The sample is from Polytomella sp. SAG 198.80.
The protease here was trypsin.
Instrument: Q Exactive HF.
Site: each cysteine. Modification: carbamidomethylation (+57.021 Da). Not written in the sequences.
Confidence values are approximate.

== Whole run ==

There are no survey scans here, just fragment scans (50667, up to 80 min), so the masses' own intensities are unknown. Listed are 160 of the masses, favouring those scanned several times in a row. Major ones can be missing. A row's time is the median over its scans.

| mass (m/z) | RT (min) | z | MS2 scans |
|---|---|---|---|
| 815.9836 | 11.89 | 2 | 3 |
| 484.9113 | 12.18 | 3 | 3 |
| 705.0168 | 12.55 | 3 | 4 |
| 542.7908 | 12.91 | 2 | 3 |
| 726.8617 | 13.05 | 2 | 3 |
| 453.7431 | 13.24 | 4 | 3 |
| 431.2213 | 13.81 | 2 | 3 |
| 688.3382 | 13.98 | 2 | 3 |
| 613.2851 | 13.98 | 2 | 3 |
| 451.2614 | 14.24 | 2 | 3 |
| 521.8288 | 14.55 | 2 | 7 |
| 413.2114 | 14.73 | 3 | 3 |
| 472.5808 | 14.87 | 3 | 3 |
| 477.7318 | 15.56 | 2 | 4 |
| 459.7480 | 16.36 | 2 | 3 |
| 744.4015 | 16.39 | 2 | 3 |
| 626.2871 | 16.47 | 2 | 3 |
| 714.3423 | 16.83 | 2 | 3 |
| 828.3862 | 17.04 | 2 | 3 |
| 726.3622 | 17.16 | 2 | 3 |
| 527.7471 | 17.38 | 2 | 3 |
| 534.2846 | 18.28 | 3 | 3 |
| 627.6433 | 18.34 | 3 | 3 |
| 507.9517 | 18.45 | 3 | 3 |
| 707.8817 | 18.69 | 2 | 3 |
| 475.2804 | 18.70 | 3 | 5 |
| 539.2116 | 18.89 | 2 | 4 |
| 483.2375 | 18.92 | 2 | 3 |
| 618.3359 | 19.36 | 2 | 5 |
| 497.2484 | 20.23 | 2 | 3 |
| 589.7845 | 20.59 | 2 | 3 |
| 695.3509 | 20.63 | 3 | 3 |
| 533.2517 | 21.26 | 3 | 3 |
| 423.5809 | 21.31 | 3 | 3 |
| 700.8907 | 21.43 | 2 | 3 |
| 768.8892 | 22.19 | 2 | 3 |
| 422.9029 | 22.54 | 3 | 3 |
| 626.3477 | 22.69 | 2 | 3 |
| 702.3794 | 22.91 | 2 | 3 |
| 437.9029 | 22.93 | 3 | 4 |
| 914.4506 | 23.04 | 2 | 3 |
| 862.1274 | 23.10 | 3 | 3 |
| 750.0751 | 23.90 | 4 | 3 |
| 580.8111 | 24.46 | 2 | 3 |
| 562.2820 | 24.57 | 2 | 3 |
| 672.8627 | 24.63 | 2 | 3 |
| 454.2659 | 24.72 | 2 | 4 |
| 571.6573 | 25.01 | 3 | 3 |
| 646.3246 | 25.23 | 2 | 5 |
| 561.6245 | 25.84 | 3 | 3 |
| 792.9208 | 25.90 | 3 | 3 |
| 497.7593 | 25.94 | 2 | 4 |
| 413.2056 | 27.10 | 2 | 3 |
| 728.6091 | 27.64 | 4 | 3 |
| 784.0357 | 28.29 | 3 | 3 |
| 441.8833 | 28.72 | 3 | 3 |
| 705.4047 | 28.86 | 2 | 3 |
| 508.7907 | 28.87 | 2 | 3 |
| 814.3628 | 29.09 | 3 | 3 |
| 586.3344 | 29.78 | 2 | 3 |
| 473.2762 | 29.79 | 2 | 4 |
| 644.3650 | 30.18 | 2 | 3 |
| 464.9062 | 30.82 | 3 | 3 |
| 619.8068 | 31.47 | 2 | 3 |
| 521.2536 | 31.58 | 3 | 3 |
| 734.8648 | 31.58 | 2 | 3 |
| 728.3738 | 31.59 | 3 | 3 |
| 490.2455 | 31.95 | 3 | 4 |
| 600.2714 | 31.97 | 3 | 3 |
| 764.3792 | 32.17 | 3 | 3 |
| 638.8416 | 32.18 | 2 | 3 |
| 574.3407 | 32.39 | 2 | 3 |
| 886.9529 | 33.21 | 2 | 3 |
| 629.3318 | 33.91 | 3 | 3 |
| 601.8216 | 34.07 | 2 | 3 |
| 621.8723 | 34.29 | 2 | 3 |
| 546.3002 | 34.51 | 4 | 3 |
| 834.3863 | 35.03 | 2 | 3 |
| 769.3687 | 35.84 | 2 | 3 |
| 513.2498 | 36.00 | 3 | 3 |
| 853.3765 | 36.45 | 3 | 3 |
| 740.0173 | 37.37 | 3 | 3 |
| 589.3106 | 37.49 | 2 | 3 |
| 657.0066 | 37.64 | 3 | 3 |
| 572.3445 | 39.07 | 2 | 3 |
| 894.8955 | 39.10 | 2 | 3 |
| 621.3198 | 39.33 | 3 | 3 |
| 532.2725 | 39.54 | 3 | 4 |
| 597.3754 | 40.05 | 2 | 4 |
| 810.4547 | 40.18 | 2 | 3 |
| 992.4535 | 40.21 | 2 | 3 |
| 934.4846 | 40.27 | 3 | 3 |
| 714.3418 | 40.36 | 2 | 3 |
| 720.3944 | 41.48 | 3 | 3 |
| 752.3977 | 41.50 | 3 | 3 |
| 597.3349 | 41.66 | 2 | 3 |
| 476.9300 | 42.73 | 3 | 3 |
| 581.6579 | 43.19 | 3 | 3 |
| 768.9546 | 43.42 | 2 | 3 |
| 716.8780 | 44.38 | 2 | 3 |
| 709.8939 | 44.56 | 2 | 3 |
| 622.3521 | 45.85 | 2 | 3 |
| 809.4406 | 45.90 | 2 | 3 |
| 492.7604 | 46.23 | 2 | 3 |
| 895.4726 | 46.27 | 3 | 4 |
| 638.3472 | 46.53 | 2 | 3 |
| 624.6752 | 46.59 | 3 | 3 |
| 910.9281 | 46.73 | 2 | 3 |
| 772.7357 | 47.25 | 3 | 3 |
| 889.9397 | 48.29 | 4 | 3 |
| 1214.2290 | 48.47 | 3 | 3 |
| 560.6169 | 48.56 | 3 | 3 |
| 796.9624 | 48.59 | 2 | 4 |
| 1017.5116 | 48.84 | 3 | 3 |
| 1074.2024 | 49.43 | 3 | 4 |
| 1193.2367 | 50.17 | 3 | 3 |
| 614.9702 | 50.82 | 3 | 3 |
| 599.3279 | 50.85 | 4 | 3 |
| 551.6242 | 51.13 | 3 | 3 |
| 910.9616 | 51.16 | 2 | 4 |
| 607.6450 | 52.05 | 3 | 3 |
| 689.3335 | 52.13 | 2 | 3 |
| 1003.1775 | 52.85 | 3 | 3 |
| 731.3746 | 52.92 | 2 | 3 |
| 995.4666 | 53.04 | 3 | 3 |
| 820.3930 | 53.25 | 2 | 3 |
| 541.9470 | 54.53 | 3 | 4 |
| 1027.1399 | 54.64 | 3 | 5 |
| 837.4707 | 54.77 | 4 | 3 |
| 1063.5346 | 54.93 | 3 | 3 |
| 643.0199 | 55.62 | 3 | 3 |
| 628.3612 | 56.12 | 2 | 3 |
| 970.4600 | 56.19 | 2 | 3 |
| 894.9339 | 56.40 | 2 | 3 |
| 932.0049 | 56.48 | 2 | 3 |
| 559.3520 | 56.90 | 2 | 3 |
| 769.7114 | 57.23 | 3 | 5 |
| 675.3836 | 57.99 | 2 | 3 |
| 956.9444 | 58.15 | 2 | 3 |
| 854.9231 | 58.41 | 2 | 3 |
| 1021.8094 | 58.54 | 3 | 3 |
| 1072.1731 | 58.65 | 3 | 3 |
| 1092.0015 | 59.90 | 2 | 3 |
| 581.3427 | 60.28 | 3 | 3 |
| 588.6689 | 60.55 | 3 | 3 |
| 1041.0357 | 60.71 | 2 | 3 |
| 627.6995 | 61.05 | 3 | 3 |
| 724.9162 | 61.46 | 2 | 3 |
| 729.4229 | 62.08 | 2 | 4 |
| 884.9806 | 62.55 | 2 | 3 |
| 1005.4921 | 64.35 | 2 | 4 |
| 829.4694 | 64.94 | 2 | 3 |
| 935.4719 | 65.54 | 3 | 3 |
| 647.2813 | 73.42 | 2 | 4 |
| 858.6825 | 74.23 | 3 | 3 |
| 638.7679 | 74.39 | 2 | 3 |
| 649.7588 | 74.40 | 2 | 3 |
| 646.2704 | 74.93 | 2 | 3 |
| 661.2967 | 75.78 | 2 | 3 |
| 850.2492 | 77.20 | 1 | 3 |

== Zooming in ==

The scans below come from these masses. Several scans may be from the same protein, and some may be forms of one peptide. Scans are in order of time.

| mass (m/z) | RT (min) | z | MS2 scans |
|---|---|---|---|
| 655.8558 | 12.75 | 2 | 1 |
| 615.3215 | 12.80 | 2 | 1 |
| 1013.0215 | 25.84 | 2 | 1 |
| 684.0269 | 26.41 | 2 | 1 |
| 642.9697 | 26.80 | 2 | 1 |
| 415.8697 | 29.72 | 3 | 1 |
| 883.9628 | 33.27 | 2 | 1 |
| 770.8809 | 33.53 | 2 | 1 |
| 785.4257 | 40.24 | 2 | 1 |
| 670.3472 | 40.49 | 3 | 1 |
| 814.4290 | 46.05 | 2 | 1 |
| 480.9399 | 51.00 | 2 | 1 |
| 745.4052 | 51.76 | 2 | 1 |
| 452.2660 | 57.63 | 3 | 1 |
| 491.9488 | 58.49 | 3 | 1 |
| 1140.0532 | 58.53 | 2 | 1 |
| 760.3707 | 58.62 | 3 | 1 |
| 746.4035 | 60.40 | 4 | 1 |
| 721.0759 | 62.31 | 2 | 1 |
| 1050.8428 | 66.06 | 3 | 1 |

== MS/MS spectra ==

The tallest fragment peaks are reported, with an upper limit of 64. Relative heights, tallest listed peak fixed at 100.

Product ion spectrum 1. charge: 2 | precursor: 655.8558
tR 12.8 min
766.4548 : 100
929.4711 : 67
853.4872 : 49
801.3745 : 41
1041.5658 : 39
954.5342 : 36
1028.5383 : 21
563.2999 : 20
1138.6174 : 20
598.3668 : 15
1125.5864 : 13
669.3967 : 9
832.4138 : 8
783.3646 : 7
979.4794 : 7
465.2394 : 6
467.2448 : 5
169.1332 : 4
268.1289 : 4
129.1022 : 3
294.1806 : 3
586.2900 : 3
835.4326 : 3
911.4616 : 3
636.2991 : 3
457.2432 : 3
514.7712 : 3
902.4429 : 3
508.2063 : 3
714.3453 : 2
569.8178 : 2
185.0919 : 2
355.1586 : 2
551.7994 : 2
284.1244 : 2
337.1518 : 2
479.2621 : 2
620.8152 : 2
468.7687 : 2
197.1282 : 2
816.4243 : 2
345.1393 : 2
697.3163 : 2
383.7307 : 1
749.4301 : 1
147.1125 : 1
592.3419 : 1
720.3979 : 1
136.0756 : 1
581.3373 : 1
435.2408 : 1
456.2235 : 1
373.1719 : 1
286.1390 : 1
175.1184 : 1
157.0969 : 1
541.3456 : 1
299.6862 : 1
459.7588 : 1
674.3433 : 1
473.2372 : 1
Marked peaks: y8 766.4548, y9 853.4872, y11 1041.5658, y10 954.5342, y12 1138.6174, y6 598.3668, y7 669.3967, internal TPS-H2O 268.1289, y12²⁺ 569.8178, internal PS 185.0919, y10-H2O²⁺ 468.7687, y8²⁺ 383.7307, y8-NH3 749.4301, y6-NH3 581.3373, internal PSTS 373.1719, internal TPS 286.1390, y1 175.1184, internal PS-CO 157.0969
Putative IDs:
1. ATPSTSPAPAIAAR	0.99
Protein: 2-hydroxyacyl-CoA lyase (PPAR00522_LOCUS4800, A0A7S0UUS4, Polytomella parva)
Probable second peptide in the scan: ADPVKSQEYFK (2+, m/z 656.33): y1 147.1125, b3 284.1244, y2 294.1806, y3 457.2432, y4 586.2900, y5 714.3453, y6 801.3745, y7 929.4711, y8 1028.5383, y9 1125.5864

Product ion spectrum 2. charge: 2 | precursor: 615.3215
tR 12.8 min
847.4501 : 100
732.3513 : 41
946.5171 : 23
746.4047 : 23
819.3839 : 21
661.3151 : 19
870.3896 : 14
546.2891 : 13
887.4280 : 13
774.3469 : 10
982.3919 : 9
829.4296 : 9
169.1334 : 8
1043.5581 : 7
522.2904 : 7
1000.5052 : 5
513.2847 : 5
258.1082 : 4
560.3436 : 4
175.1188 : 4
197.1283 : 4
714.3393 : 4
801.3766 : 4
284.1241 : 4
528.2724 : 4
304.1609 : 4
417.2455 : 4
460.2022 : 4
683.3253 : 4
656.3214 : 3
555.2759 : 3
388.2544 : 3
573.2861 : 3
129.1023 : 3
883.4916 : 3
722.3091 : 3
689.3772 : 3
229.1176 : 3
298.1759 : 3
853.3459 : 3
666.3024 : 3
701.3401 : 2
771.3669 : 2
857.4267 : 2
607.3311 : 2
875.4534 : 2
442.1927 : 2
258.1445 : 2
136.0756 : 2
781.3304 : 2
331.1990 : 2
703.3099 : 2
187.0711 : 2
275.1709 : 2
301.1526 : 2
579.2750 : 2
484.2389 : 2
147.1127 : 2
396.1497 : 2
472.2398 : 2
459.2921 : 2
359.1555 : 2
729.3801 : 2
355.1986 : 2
Marked peaks: y8 847.4501, y9 946.5171, y7 746.4047, internal PV-CO 169.1334, y10²⁺ 522.2904, y10-H2O²⁺ 513.2847, y5 560.3436, internal PV 197.1283, b3 284.1241, y3 388.2544, y1-H2O 129.1023, y6 689.3772, internal PVT 298.1759, y2-NH3 258.1445, b2 187.0711, y2 275.1709, b5 484.2389, y1 147.1127, y4 459.2921, internal GETA 359.1555, y7-NH3 729.3801, internal PVTG 355.1986
Putative IDs:
1. ADPVTGETALQK	0.99
Protein: WW domain-containing protein (PPAR00522_LOCUS7118, A0A7S0UVU5, Polytomella parva)

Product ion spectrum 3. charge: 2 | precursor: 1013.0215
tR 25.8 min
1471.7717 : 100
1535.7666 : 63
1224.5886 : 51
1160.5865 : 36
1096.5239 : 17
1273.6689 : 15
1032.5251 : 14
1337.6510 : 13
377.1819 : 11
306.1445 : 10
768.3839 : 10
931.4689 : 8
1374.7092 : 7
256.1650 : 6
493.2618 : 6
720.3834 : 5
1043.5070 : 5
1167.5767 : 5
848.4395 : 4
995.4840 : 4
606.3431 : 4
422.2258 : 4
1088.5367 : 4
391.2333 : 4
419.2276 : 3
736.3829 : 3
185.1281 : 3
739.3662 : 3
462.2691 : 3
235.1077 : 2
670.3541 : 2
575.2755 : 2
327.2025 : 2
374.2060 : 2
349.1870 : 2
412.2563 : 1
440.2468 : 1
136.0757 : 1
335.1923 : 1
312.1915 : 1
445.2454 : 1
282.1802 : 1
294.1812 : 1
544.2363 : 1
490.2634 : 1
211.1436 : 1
Marked peaks: y15-CH4SO 1471.7717, y15 1535.7666, y12 1224.5886, y12-CH4SO 1160.5865, y10 1096.5239, y13-CH4SO 1273.6689, y10-CH4SO 1032.5251, y13 1337.6510, internal AAYA 377.1819, internal AAY 306.1445, y15²⁺ 768.3839, y14-CH4SO 1374.7092, b3 256.1650, y5 493.2618, y7 720.3834, y11 1167.5767, y8 848.4395, y9 995.4840, y6 606.3431, y4 422.2258, a4 391.2333, b4 419.2276, b2 185.1281, a5 462.2691, internal AY 235.1077, b7-H2O 670.3541, y11-H2O²⁺ 575.2755, internal PTLGA 440.2468, Y immonium 136.0757, y3 335.1923, internal PTL 312.1915, internal PTL-H2O 294.1812, b5 490.2634
Putative IDs:
1. IAAYAPTLGATM(ox)QNIASSTK	0.99
Protein: Uncharacterized protein (PPAR00522_LOCUS11476, A0A7S0UXZ8, Polytomella parva)

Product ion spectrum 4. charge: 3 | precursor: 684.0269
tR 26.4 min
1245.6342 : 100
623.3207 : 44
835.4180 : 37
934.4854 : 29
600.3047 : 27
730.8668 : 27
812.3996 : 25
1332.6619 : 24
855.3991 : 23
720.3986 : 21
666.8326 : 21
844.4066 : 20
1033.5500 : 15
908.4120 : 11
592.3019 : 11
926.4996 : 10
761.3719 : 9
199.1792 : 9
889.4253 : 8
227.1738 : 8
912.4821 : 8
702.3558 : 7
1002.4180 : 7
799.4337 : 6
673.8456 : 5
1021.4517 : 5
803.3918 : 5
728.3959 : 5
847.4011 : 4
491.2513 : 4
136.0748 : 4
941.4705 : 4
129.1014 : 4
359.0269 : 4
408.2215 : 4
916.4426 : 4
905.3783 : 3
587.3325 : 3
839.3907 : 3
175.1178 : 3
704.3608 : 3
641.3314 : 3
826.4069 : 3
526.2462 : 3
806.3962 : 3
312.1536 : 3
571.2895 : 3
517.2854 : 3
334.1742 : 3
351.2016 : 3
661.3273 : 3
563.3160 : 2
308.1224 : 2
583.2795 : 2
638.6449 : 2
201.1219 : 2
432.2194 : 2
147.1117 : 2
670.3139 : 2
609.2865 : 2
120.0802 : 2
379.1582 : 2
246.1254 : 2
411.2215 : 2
Marked peaks: y12 1245.6342, y12²⁺ 623.3207, y8 835.4180, y9 934.4854, y15²⁺ 730.8668, y16²⁺ 812.3996, y13 1332.6619, y7 720.3986, y13²⁺ 666.8326, y10 1033.5500, y6 592.3019, a2 199.1792, b2 227.1738, y14²⁺ 702.3558, y16-H2O²⁺ 803.3918, y17-NH3²⁺ 847.4011, y5 491.2513, Y immonium 136.0748, y1 175.1178, internal PDVVD 526.2462, internal PDV 312.1536, y10²⁺ 517.2854, internal SYG 308.1224, internal LS 201.1219, internal SYGA 379.1582, internal PDVV 411.2215
Putative IDs:
1. LLLSYGASPDVVDKTGSTAR	0.99
Protein: WW domain-containing protein (PPAR00522_LOCUS7118, A0A7S0UVU5, Polytomella parva)

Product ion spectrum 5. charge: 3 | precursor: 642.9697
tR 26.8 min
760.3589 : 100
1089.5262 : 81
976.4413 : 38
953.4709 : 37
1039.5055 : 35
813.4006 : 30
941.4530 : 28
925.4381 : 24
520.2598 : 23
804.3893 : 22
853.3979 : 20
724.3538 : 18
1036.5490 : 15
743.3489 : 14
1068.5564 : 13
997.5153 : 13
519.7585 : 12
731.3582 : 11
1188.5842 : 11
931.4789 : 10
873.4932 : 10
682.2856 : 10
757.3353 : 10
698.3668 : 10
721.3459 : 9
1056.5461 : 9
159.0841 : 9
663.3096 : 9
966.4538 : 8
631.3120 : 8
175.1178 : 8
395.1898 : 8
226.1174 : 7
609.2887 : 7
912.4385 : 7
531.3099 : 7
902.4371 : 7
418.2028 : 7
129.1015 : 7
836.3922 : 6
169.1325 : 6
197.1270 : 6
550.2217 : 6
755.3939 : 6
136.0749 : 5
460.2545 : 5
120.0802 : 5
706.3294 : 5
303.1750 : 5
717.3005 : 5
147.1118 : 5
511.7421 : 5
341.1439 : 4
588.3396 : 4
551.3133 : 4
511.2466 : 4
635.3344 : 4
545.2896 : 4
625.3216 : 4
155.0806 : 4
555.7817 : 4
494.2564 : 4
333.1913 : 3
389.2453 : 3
Marked peaks: b14²⁺ 760.3589, b10 1089.5262, y8 966.4538, b6 631.3120, internal PPAE 395.1898, y5 609.2887, y8-CH4SO 902.4371, y1-H2O 129.1015, y15-H2O²⁺ 836.3922, y1 147.1118, y5-CH4SO 545.2896, y4 494.2564
Putative IDs:
1. VHPPAELSEEDLDSLM(ox)K at M+1	0.25
Protein: WW domain-containing protein (PPAR00522_LOCUS7118, A0A7S0UVU5, Polytomella parva), if the peptide is right

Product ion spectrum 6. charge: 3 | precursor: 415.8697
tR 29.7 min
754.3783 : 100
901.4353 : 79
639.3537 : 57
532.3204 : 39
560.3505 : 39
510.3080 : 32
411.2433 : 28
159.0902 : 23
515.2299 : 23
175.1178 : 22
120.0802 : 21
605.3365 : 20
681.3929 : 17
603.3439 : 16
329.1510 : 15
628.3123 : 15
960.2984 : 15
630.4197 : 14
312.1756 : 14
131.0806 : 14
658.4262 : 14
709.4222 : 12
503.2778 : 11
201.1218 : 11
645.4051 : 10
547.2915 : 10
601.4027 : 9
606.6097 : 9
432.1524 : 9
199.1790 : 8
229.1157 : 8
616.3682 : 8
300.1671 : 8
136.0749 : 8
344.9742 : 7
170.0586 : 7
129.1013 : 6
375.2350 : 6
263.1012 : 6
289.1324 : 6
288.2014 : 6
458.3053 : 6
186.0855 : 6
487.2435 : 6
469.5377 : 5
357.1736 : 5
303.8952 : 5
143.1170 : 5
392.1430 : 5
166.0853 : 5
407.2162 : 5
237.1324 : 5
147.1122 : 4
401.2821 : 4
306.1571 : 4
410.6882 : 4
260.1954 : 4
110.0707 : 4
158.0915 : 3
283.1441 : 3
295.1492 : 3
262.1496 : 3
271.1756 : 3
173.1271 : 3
Marked peaks: y6 754.3783, y5 639.3537, y4 510.3080, y3 411.2433, W immonium 159.0902, y1 175.1178, F immonium 120.0802, y2 312.1756, a2 131.0806, internal EV-CO 201.1218, internal EV 229.1157, internal FD 263.1012, internal FDE 392.1430, internal VH 237.1324, H immonium 110.0707, y1-NH3 158.0915, y2-NH3 295.1492
Putative IDs:
1. SAWFDEVVHR	0.99
Protein: Uncharacterized protein (PPAR00522_LOCUS10929, A0A7S0UXA8, Polytomella parva)

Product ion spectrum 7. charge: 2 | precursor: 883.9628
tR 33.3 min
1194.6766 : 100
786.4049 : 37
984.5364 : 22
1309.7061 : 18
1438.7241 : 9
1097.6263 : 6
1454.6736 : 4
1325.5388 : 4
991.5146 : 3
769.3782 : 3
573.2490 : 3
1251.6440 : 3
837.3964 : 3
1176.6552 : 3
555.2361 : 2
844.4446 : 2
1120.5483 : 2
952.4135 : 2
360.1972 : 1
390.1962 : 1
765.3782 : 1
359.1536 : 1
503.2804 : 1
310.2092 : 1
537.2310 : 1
Marked peaks: y11 1194.6766, y7 786.4049, y9 984.5364, y12 1309.7061, y10 1097.6263, y7-NH3 769.3782, b6 573.2490, b6-H2O 555.2361, y3 360.1972, b8-H2O 765.3782, internal GTAE 359.1536, internal PIV 310.2092
Putative IDs:
1. VGTAEDPIVVPSLEGQR	0.40

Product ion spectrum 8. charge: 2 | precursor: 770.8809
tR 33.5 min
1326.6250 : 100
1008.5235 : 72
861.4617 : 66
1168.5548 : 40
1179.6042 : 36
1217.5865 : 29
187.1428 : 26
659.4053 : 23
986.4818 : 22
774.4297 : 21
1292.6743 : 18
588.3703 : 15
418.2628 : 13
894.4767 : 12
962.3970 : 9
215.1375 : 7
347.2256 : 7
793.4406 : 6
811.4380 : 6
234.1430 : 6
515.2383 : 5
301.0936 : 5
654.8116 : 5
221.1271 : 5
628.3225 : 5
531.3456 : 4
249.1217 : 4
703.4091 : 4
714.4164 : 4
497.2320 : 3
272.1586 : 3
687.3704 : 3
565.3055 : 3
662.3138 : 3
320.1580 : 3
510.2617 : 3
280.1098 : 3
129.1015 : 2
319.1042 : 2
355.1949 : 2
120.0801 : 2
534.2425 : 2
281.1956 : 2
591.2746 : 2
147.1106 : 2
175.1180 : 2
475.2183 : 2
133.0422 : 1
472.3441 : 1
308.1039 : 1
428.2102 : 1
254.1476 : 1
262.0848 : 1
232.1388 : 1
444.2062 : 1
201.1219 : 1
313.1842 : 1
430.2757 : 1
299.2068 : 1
Marked peaks: y13 1326.6250, y10 1008.5235, y9 861.4617, y11 1168.5548, a2 187.1428, y7 659.4053, y8 774.4297, y6 588.3703, y4 418.2628, b2 215.1375, y3 347.2256, y2 234.1430, internal GTC-H2O 301.0936, y13-H2O²⁺ 654.8116, y5 531.3456, b3 272.1586, internal CF-CO 280.1098, y1-H2O 129.1015, internal GTC 319.1042, b4-H2O 355.1949, F immonium 120.0801, y1 147.1106, C(cam) immonium 133.0422, internal CF 308.1039, b3-H2O 254.1476, internal TC 262.0848, internal LS 201.1219, internal AGLA 313.1842
Putative IDs:
1. TIGTCFSDAGLALSK	0.99
Protein: Uncharacterized protein (PPAR00522_LOCUS11476, A0A7S0UXZ8, Polytomella parva)
Probable second peptide in the scan: TFAAEEVSSM(ox)VLIK (2+, m/z 770.90): b2 249.1217, b3 320.1580, y4 472.3441, y7 793.4406, y12 1292.6743

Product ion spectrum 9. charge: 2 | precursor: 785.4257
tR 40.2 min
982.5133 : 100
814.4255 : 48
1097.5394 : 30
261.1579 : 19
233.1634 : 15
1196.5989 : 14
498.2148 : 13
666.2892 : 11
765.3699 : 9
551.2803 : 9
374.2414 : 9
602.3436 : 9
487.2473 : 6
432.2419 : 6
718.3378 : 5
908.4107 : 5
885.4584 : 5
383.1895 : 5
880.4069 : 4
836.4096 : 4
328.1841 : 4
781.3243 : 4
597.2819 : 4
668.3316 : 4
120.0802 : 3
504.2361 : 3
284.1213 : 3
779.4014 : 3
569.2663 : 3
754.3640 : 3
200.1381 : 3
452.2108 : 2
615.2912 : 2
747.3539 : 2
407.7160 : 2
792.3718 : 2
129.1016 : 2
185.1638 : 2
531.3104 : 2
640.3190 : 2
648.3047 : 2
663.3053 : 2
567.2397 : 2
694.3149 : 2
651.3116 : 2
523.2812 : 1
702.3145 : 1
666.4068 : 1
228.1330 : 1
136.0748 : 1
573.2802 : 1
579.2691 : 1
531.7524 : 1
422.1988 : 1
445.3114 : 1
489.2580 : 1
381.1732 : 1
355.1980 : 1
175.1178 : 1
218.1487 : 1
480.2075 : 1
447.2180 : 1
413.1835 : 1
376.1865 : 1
Marked peaks: y10 982.5133, y8 814.4255, y11 1097.5394, b2 261.1579, a2 233.1634, y12 1196.5989, internal PDAVD 498.2148, internal PAPDAV 551.2803, b3 374.2414, y6 602.3436, y4 432.2419, y9 885.4584, internal VDPA 383.1895, internal LVD 328.1841, internal PDAVDV 597.2819, F immonium 120.0802, internal DPA 284.1213, y2-H2O 200.1381, internal PAPDA 452.2108, y8²⁺ 407.7160, y1-H2O 129.1016, y5 531.3104, internal DPAP 381.1732, y2 218.1487
Putative IDs:
1. FILVDPAPDAVDVAK	0.99
Protein: 2-hydroxyacyl-CoA lyase (PPAR00522_LOCUS4800, A0A7S0UUS4, Polytomella parva)

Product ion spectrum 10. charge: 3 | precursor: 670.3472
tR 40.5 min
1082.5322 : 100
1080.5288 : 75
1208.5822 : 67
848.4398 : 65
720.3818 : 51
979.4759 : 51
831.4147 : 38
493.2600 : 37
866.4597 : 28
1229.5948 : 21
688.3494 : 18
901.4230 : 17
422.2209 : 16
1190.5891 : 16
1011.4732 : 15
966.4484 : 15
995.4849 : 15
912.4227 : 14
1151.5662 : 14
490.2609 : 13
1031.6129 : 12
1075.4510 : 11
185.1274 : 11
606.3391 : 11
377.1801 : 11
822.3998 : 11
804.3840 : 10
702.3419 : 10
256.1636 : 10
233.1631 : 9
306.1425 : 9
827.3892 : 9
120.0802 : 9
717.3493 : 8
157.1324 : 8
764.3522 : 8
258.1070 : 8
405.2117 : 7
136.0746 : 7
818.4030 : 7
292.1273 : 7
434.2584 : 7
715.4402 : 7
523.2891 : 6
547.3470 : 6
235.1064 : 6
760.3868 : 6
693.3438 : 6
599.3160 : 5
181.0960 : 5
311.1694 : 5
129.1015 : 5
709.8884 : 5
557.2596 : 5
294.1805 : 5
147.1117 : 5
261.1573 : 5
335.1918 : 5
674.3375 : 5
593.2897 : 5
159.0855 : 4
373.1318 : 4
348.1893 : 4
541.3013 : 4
Compared with scan 3, the neutral mass is about 16.01 Da lighter. The peaks in common include scan 3's b3, b5, y3, y4, y5, y6, y7 and y8. Moved by the same mass, divided by the ion's charge: that scan's y9 to 979.4759, y10 to 1080.5288, y11 to 1151.5662, y12 to 1208.5822, y15²⁺ to 760.3868.
Marked peaks: y10 1080.5288, y12 1208.5822, y8 848.4398, y7 720.3818, y9 979.4759, y8-NH3 831.4147, y5 493.2600, y4 422.2209, y12-H2O 1190.5891, y11 1151.5662, b5 490.2609, b2 185.1274, y6 606.3391, internal AAYA 377.1801, b3 256.1636, internal AAY 306.1425, a2 157.1324, Y immonium 136.0746, internal AY 235.1064, y15²⁺ 760.3868, y1-H2O 129.1015, y1 147.1117, y3 335.1918
Putative IDs:
1. IAAYAPTLGATMQNIASSTK	0.99
Protein: Uncharacterized protein (PPAR00522_LOCUS11476, A0A7S0UXZ8, Polytomella parva)

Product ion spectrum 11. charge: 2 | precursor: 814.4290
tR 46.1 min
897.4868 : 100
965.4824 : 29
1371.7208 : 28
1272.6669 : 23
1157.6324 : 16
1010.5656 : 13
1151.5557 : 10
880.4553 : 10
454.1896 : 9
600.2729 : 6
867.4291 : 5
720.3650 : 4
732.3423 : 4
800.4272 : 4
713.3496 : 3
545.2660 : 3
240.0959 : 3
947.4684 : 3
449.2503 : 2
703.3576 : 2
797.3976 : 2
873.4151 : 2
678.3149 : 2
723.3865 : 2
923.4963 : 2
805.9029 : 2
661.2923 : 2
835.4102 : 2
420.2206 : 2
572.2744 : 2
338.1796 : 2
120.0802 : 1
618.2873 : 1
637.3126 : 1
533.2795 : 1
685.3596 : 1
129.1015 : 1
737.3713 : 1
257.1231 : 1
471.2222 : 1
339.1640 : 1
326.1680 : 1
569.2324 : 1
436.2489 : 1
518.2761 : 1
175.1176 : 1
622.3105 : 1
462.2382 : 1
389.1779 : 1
Marked peaks: y8 897.4868, y12 1371.7208, y11 1272.6669, y10 1157.6324, y9 1010.5656, y8-NH3 880.4553, b4-NH3 454.1896, b5-H2O 600.2729, y7 800.4272, b6-H2O 713.3496, b2-NH3 240.0959, y8²⁺ 449.2503, p-NH3²⁺ 805.9029, b3-H2O 338.1796, F immonium 120.0802, b5 618.2873, y4 533.2795, y6-H2O 685.3596, b2 257.1231, b4 471.2222, b3-NH3 339.1640, internal PPAVA 436.2489, y1 175.1176, y3 462.2382
Putative IDs:
1. QQVDFIPPAVAWTR	0.99
Protein: WW domain-containing protein (PPAR00522_LOCUS7118, A0A7S0UVU5, Polytomella parva)

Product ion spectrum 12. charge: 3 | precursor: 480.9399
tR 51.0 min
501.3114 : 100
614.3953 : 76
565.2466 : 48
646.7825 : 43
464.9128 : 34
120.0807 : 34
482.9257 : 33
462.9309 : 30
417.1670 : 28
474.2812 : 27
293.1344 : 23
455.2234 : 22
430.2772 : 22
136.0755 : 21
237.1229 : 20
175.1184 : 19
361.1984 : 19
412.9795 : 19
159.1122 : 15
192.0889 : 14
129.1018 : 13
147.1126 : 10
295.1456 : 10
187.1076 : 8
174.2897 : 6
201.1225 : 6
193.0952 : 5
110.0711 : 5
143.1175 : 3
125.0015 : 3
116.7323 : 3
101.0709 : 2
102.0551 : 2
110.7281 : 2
Marked peaks: y5 501.3114, y6 614.3953, b4 417.1670, y4 430.2772, y1 175.1184, a2 159.1122, b2 187.1076
Putative IDs:
1. SVDDIPTVIAAAIR	0.90
Protein: 2-hydroxyacyl-CoA lyase (PPAR00522_LOCUS4800, A0A7S0UUS4, Polytomella parva)

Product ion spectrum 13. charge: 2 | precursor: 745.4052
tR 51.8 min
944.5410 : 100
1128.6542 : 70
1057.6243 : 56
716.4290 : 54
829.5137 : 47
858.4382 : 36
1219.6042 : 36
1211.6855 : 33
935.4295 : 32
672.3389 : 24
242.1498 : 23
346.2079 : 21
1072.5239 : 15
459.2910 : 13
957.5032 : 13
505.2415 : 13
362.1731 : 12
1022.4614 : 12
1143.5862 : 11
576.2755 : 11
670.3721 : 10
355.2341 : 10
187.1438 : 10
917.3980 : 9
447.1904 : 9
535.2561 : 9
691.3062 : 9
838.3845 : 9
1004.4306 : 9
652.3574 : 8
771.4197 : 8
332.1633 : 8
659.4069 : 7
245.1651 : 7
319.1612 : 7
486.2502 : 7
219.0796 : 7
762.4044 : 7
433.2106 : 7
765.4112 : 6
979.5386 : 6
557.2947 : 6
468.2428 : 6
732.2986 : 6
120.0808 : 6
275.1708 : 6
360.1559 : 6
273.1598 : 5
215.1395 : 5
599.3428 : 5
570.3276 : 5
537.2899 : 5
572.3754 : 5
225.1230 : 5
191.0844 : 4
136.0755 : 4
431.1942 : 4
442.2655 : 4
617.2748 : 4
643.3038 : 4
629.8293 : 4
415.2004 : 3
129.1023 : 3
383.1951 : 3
Marked peaks: y10 944.5410, y12 1128.6542, y11 1057.6243, y8 716.4290, y9 829.5137, internal IAG 242.1498, y4 346.2079, y5 459.2910, b3 362.1731, internal LIAG 355.2341, a2 187.1438, internal M(ox)ALD 447.1904, internal LM(ox)A 332.1633, y7 659.4069, internal M(ox)A 219.0796, b4 433.2106, y3 275.1708, b2 215.1395, y6 572.3754, internal M(ox)A-CO 191.0844, y5-NH3 442.2655, b4-H2O 415.2004, y1-H2O 129.1023
Putative IDs:
1. TLM(ox)ALDLGSLIAGAK	0.90
Protein: Clp R domain-containing protein (PPAR00522_LOCUS20450, A0A7S0YRK3, Polytomella parva)

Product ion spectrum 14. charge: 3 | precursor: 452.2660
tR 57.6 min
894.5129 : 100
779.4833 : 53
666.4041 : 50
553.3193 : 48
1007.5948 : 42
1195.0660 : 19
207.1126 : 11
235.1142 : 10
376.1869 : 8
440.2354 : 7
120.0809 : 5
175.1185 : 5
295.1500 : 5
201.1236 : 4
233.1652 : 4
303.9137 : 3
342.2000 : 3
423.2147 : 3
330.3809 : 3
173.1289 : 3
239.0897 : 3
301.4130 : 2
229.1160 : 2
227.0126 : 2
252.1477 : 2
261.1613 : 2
Marked peaks: y7 894.5129, y6 779.4833, y5 666.4041, y4 553.3193, y8 1007.5948, internal FLD 376.1869, y3 440.2354, F immonium 120.0809, y1 175.1185, y2-NH3 295.1500, b2 201.1236, internal FL-CO 233.1652, internal LDI 342.2000, a2 173.1289, internal LD 229.1160, internal FL 261.1613
Putative IDs:
1. ISFLDILLQHR	0.99
Protein: WW domain-containing protein (PPAR00522_LOCUS7118, A0A7S0UVU5, Polytomella parva)

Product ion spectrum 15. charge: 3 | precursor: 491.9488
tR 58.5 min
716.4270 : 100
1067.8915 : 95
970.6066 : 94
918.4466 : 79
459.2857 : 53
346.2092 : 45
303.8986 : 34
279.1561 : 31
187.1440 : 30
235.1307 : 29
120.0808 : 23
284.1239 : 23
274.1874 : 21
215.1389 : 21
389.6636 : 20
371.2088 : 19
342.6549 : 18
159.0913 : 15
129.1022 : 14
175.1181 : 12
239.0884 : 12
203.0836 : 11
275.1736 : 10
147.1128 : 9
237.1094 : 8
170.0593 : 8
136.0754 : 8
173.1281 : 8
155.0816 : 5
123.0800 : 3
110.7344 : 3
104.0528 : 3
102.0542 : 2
Compared with scan 13, this peptide measures about 15.97 Da lighter. The peaks in common include that scan's b2, y3, y4, y5 and y8.
Marked peaks: y8 716.4270, y5 459.2857, y4 346.2092, a2 187.1440, b2 215.1389, y1-H2O 129.1022, y3 275.1736, y1 147.1128, M immonium 104.0528
Putative IDs:
1. TLMALDLGSLIAGAK	0.90
Protein: Clp R domain-containing protein (PPAR00522_LOCUS20450, A0A7S0YRK3, Polytomella parva)

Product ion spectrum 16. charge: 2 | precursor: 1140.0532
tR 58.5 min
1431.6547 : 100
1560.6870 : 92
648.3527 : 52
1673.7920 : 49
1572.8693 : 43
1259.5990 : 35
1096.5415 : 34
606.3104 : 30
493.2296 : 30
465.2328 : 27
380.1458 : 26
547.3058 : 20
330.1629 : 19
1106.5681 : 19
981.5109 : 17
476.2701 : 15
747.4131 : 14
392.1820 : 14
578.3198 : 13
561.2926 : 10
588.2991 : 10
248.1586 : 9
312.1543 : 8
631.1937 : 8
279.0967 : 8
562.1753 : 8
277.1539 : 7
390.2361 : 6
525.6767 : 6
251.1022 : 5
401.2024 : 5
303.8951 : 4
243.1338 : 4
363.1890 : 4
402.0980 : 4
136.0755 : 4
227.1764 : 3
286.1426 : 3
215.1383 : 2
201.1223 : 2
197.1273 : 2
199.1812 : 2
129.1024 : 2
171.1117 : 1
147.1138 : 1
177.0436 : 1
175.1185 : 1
Marked peaks: y13 1431.6547, y14 1560.6870, y6 648.3527, y15 1673.7920, y11 1259.5990, y10 1096.5415, b5 606.3104, b4 493.2296, a4 465.2328, internal TDY 380.1458, y5 547.3058, b3 330.1629, y9 981.5109, y4 476.2701, y7 747.4131, internal DYL 392.1820, b5-H2O 588.2991, y2 248.1586, b3-H2O 312.1543, internal DY 279.0967, internal YL 277.1539, internal YLI 390.2361, internal DY-CO 251.1022, internal TALD 401.2024, internal IE 243.1338, y3 363.1890, Y immonium 136.0755, internal LI 227.1764, b2 215.1383, internal VT 201.1223, b2-H2O 197.1273, internal LI-CO 199.1812, y1-H2O 129.1024, y1 147.1138
Putative IDs:
1. LTDYLIEGDYDSFVTALDTK	0.99
Protein: WW domain-containing protein (PPAR00522_LOCUS7118, A0A7S0UVU5, Polytomella parva)

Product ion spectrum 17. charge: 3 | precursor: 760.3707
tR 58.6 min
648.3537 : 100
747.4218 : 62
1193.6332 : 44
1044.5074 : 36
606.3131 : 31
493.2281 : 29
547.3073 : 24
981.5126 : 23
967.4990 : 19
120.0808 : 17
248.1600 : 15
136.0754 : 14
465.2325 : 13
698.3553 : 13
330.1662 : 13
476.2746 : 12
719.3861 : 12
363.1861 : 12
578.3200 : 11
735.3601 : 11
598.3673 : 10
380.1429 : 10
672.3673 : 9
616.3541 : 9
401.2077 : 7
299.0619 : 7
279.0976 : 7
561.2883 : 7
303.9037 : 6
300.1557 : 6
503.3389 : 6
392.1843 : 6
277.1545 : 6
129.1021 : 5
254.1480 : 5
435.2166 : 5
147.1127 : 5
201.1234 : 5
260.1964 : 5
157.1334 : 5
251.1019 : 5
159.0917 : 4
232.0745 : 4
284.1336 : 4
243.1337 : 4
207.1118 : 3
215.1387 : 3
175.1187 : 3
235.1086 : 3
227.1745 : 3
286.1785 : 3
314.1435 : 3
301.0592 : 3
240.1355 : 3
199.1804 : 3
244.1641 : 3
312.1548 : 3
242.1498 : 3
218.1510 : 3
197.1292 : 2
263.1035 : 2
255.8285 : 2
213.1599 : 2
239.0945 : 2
The same neutral mass as scan 16, at another charge and at about the same time. The peaks in common include that scan's y1, y2, y3, y4, y5, y6, y7 and y9.
Marked peaks: y6 648.3537, y7 747.4218, b5 606.3131, b4 493.2281, y5 547.3073, y9 981.5126, F immonium 120.0808, y2 248.1600, Y immonium 136.0754, a4 465.2325, b3 330.1662, y4 476.2746, y3 363.1861, a5 578.3200, internal TDY 380.1429, internal DY 279.0976, internal IEG 300.1557, internal YL 277.1545, y1-H2O 129.1021, y1 147.1127, internal VT 201.1234, internal DY-CO 251.1019, internal IE 243.1337, internal SF-CO 207.1118, b2 215.1387, internal SF 235.1086, internal LI 227.1745, internal LI-CO 199.1804, b3-H2O 312.1548, b2-H2O 197.1292
Putative IDs:
1. LTDYLIEGDYDSFVTALDTK	0.99
Protein: WW domain-containing protein (PPAR00522_LOCUS7118, A0A7S0UVU5, Polytomella parva)

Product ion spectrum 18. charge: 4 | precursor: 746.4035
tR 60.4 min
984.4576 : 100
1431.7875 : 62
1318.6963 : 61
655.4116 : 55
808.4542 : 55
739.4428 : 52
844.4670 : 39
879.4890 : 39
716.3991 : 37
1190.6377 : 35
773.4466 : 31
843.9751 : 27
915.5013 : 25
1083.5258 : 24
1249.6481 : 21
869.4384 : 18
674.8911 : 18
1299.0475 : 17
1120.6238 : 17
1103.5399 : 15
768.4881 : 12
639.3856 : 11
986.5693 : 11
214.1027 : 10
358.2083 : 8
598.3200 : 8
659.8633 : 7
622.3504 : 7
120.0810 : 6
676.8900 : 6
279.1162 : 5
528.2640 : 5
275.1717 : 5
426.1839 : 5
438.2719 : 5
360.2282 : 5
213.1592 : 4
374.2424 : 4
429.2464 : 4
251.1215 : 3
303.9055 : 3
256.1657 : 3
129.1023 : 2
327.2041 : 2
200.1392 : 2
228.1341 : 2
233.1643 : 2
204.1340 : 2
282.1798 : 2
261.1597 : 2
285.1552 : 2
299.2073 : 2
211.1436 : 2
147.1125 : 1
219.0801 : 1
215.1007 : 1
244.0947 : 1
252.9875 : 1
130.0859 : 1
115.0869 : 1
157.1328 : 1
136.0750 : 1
Marked peaks: b10 984.4576, y13 1431.7875, y12 1318.6963, y15²⁺ 808.4542, y17²⁺ 879.4890, y13²⁺ 716.3991, y11 1190.6377, y16²⁺ 843.9751, b11 1083.5258, b9 869.4384, internal PLF 358.2083, b6 598.3200, y12²⁺ 659.8633, F immonium 120.0810, y3 275.1717, y4 374.2424, internal AAL 256.1657, y1-H2O 129.1023, internal AAAL 327.2041, internal VAG 228.1341, y2 204.1340, y5²⁺ 261.1597, internal AAAA 285.1552, internal PL 211.1436, y1 147.1125, internal DV 215.1007, y1-NH3 130.0859
Putative IDs:
1. DKGPSIAEADVAAAAALLQSSERPLFVAGK	0.99
Protein: 2-hydroxyacyl-CoA lyase (PPAR00522_LOCUS4800, A0A7S0UUS4, Polytomella parva)
Probable second peptide in the scan: VLFLQGGASTQFSMIPLNLAK (3+, m/z 745.75): b2 213.1592, b3 360.2282, y6 655.4116, y9 986.5693, b12 1249.6481

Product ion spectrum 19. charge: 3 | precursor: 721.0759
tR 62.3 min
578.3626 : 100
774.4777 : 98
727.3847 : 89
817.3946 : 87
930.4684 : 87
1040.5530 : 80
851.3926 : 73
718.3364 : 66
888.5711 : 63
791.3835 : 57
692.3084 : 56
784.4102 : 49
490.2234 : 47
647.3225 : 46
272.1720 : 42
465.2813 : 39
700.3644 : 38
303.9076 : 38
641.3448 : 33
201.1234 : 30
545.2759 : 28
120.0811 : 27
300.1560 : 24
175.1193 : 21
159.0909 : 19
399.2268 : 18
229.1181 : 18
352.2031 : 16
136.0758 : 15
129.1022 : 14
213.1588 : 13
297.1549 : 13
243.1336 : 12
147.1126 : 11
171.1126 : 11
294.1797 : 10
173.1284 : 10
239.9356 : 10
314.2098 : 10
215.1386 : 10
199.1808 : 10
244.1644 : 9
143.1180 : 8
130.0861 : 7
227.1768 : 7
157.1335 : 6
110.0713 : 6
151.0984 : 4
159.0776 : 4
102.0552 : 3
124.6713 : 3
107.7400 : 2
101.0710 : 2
Marked peaks: b5 578.3626, b7 774.4777, y8-CH4SO 727.3847, y8 791.3835, y7 692.3084, b4 465.2813, y6 545.2759, y1 175.1193, b3 352.2031, b2 215.1386, H immonium 110.0713, E immonium 102.0552, Q immonium 101.0710
Putative IDs:
1. TLHLLPVLQELLVM(ox)NAAGGR	0.90
Protein: Uncharacterized protein (PPAR00522_LOCUS20556, A0A7S0VQV4, Polytomella parva)

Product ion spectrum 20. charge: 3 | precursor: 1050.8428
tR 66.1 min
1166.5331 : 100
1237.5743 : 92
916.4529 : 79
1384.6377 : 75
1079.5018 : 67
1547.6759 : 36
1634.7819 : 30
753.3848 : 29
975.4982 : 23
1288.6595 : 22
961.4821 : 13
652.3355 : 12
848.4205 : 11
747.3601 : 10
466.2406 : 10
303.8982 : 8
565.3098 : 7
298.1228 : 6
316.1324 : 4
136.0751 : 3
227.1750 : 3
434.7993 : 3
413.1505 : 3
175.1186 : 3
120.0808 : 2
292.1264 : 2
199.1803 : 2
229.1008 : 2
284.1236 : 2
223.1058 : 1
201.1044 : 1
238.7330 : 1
Marked peaks: y9 1166.5331, y10 1237.5743, y7 916.4529, y11 1384.6377, y8 1079.5018, y12 1547.6759, y6 753.3848, b10 975.4982, b13 1288.6595, y5 652.3355, y3 466.2406, y4 565.3098, internal PMS 316.1324, Y immonium 136.0751, b2 227.1750, y1 175.1186, F immonium 120.0808, internal YQ 292.1264, a2 199.1803, internal PM 229.1008, internal PM-CO 201.1044
Putative IDs:
1. ILTPSSASAFVVDPMSYFASYYTSVYQR	0.90
Protein: Uncharacterized protein (PPAR00522_LOCUS11476, A0A7S0UXZ8, Polytomella parva)

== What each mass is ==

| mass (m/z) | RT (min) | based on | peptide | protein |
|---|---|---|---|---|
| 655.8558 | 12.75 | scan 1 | ATPSTSPAPAIAAR | 2-hydroxyacyl-CoA lyase (A0A7S0UUS4) |
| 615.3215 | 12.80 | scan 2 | ADPVTGETALQK | WW domain-containing protein (A0A7S0UVU5) |
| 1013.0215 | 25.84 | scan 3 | IAAYAPTLGATM(ox)QNIASSTK | Uncharacterized protein (A0A7S0UXZ8) |
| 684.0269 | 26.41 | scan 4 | LLLSYGASPDVVDKTGSTAR | WW domain-containing protein (A0A7S0UVU5) |
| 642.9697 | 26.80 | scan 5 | VHPPAELSEEDLDSLM(ox)K at M+1 (only a guess) | WW domain-containing protein (A0A7S0UVU5), if the peptide is right |
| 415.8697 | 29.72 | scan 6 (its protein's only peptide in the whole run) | SAWFDEVVHR | Uncharacterized protein (A0A7S0UXA8) (rests on one peptide) |
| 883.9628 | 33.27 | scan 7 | VGTAEDPIVVPSLEGQR (only a guess) | - |
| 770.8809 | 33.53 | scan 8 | TIGTCFSDAGLALSK | Uncharacterized protein (A0A7S0UXZ8) |
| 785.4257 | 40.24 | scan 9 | FILVDPAPDAVDVAK | 2-hydroxyacyl-CoA lyase (A0A7S0UUS4) |
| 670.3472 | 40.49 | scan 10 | IAAYAPTLGATMQNIASSTK | Uncharacterized protein (A0A7S0UXZ8) |
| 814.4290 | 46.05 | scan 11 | QQVDFIPPAVAWTR | WW domain-containing protein (A0A7S0UVU5) |
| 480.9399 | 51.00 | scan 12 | SVDDIPTVIAAAIR | 2-hydroxyacyl-CoA lyase (A0A7S0UUS4) |
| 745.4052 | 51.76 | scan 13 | TLM(ox)ALDLGSLIAGAK | Clp R domain-containing protein (A0A7S0YRK3) |
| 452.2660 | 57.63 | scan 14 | ISFLDILLQHR | WW domain-containing protein (A0A7S0UVU5) |
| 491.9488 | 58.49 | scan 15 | TLMALDLGSLIAGAK | Clp R domain-containing protein (A0A7S0YRK3) |
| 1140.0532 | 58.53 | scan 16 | LTDYLIEGDYDSFVTALDTK | WW domain-containing protein (A0A7S0UVU5) |
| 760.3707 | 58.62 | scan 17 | LTDYLIEGDYDSFVTALDTK | WW domain-containing protein (A0A7S0UVU5) |
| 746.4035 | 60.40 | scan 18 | DKGPSIAEADVAAAAALLQSSERPLFVAGK | 2-hydroxyacyl-CoA lyase (A0A7S0UUS4) |
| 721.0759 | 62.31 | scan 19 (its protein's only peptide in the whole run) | TLHLLPVLQELLVM(ox)NAAGGR | Uncharacterized protein (A0A7S0VQV4) (rests on one peptide) |
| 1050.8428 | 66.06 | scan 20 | ILTPSSASAFVVDPMSYFASYYTSVYQR | Uncharacterized protein (A0A7S0UXZ8) |

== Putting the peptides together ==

- Scans 1, 9, 12 and 18: 4 peptides of 2-hydroxyacyl-CoA lyase (PPAR00522_LOCUS4800, A0A7S0UUS4, Polytomella parva). These scans cover residues 701-714, 756-785, 864-878 and 900-913 of its 1162 residues.
- Scans 2, 4, 11, 14, 16 and 17: 5 peptides of WW domain-containing protein (PPAR00522_LOCUS7118, A0A7S0UVU5, Polytomella parva). These scans cover residues 42-61, 85-95, 101-112, 124-143 and 239-252 of its 382 residues. Scan 5 may belong here too.
- Scans 3, 8, 10 and 20: 3 peptides of Uncharacterized protein (PPAR00522_LOCUS11476, A0A7S0UXZ8, Polytomella parva). These scans cover residues 312-326, 376-395 and 505-532 of its 835 residues.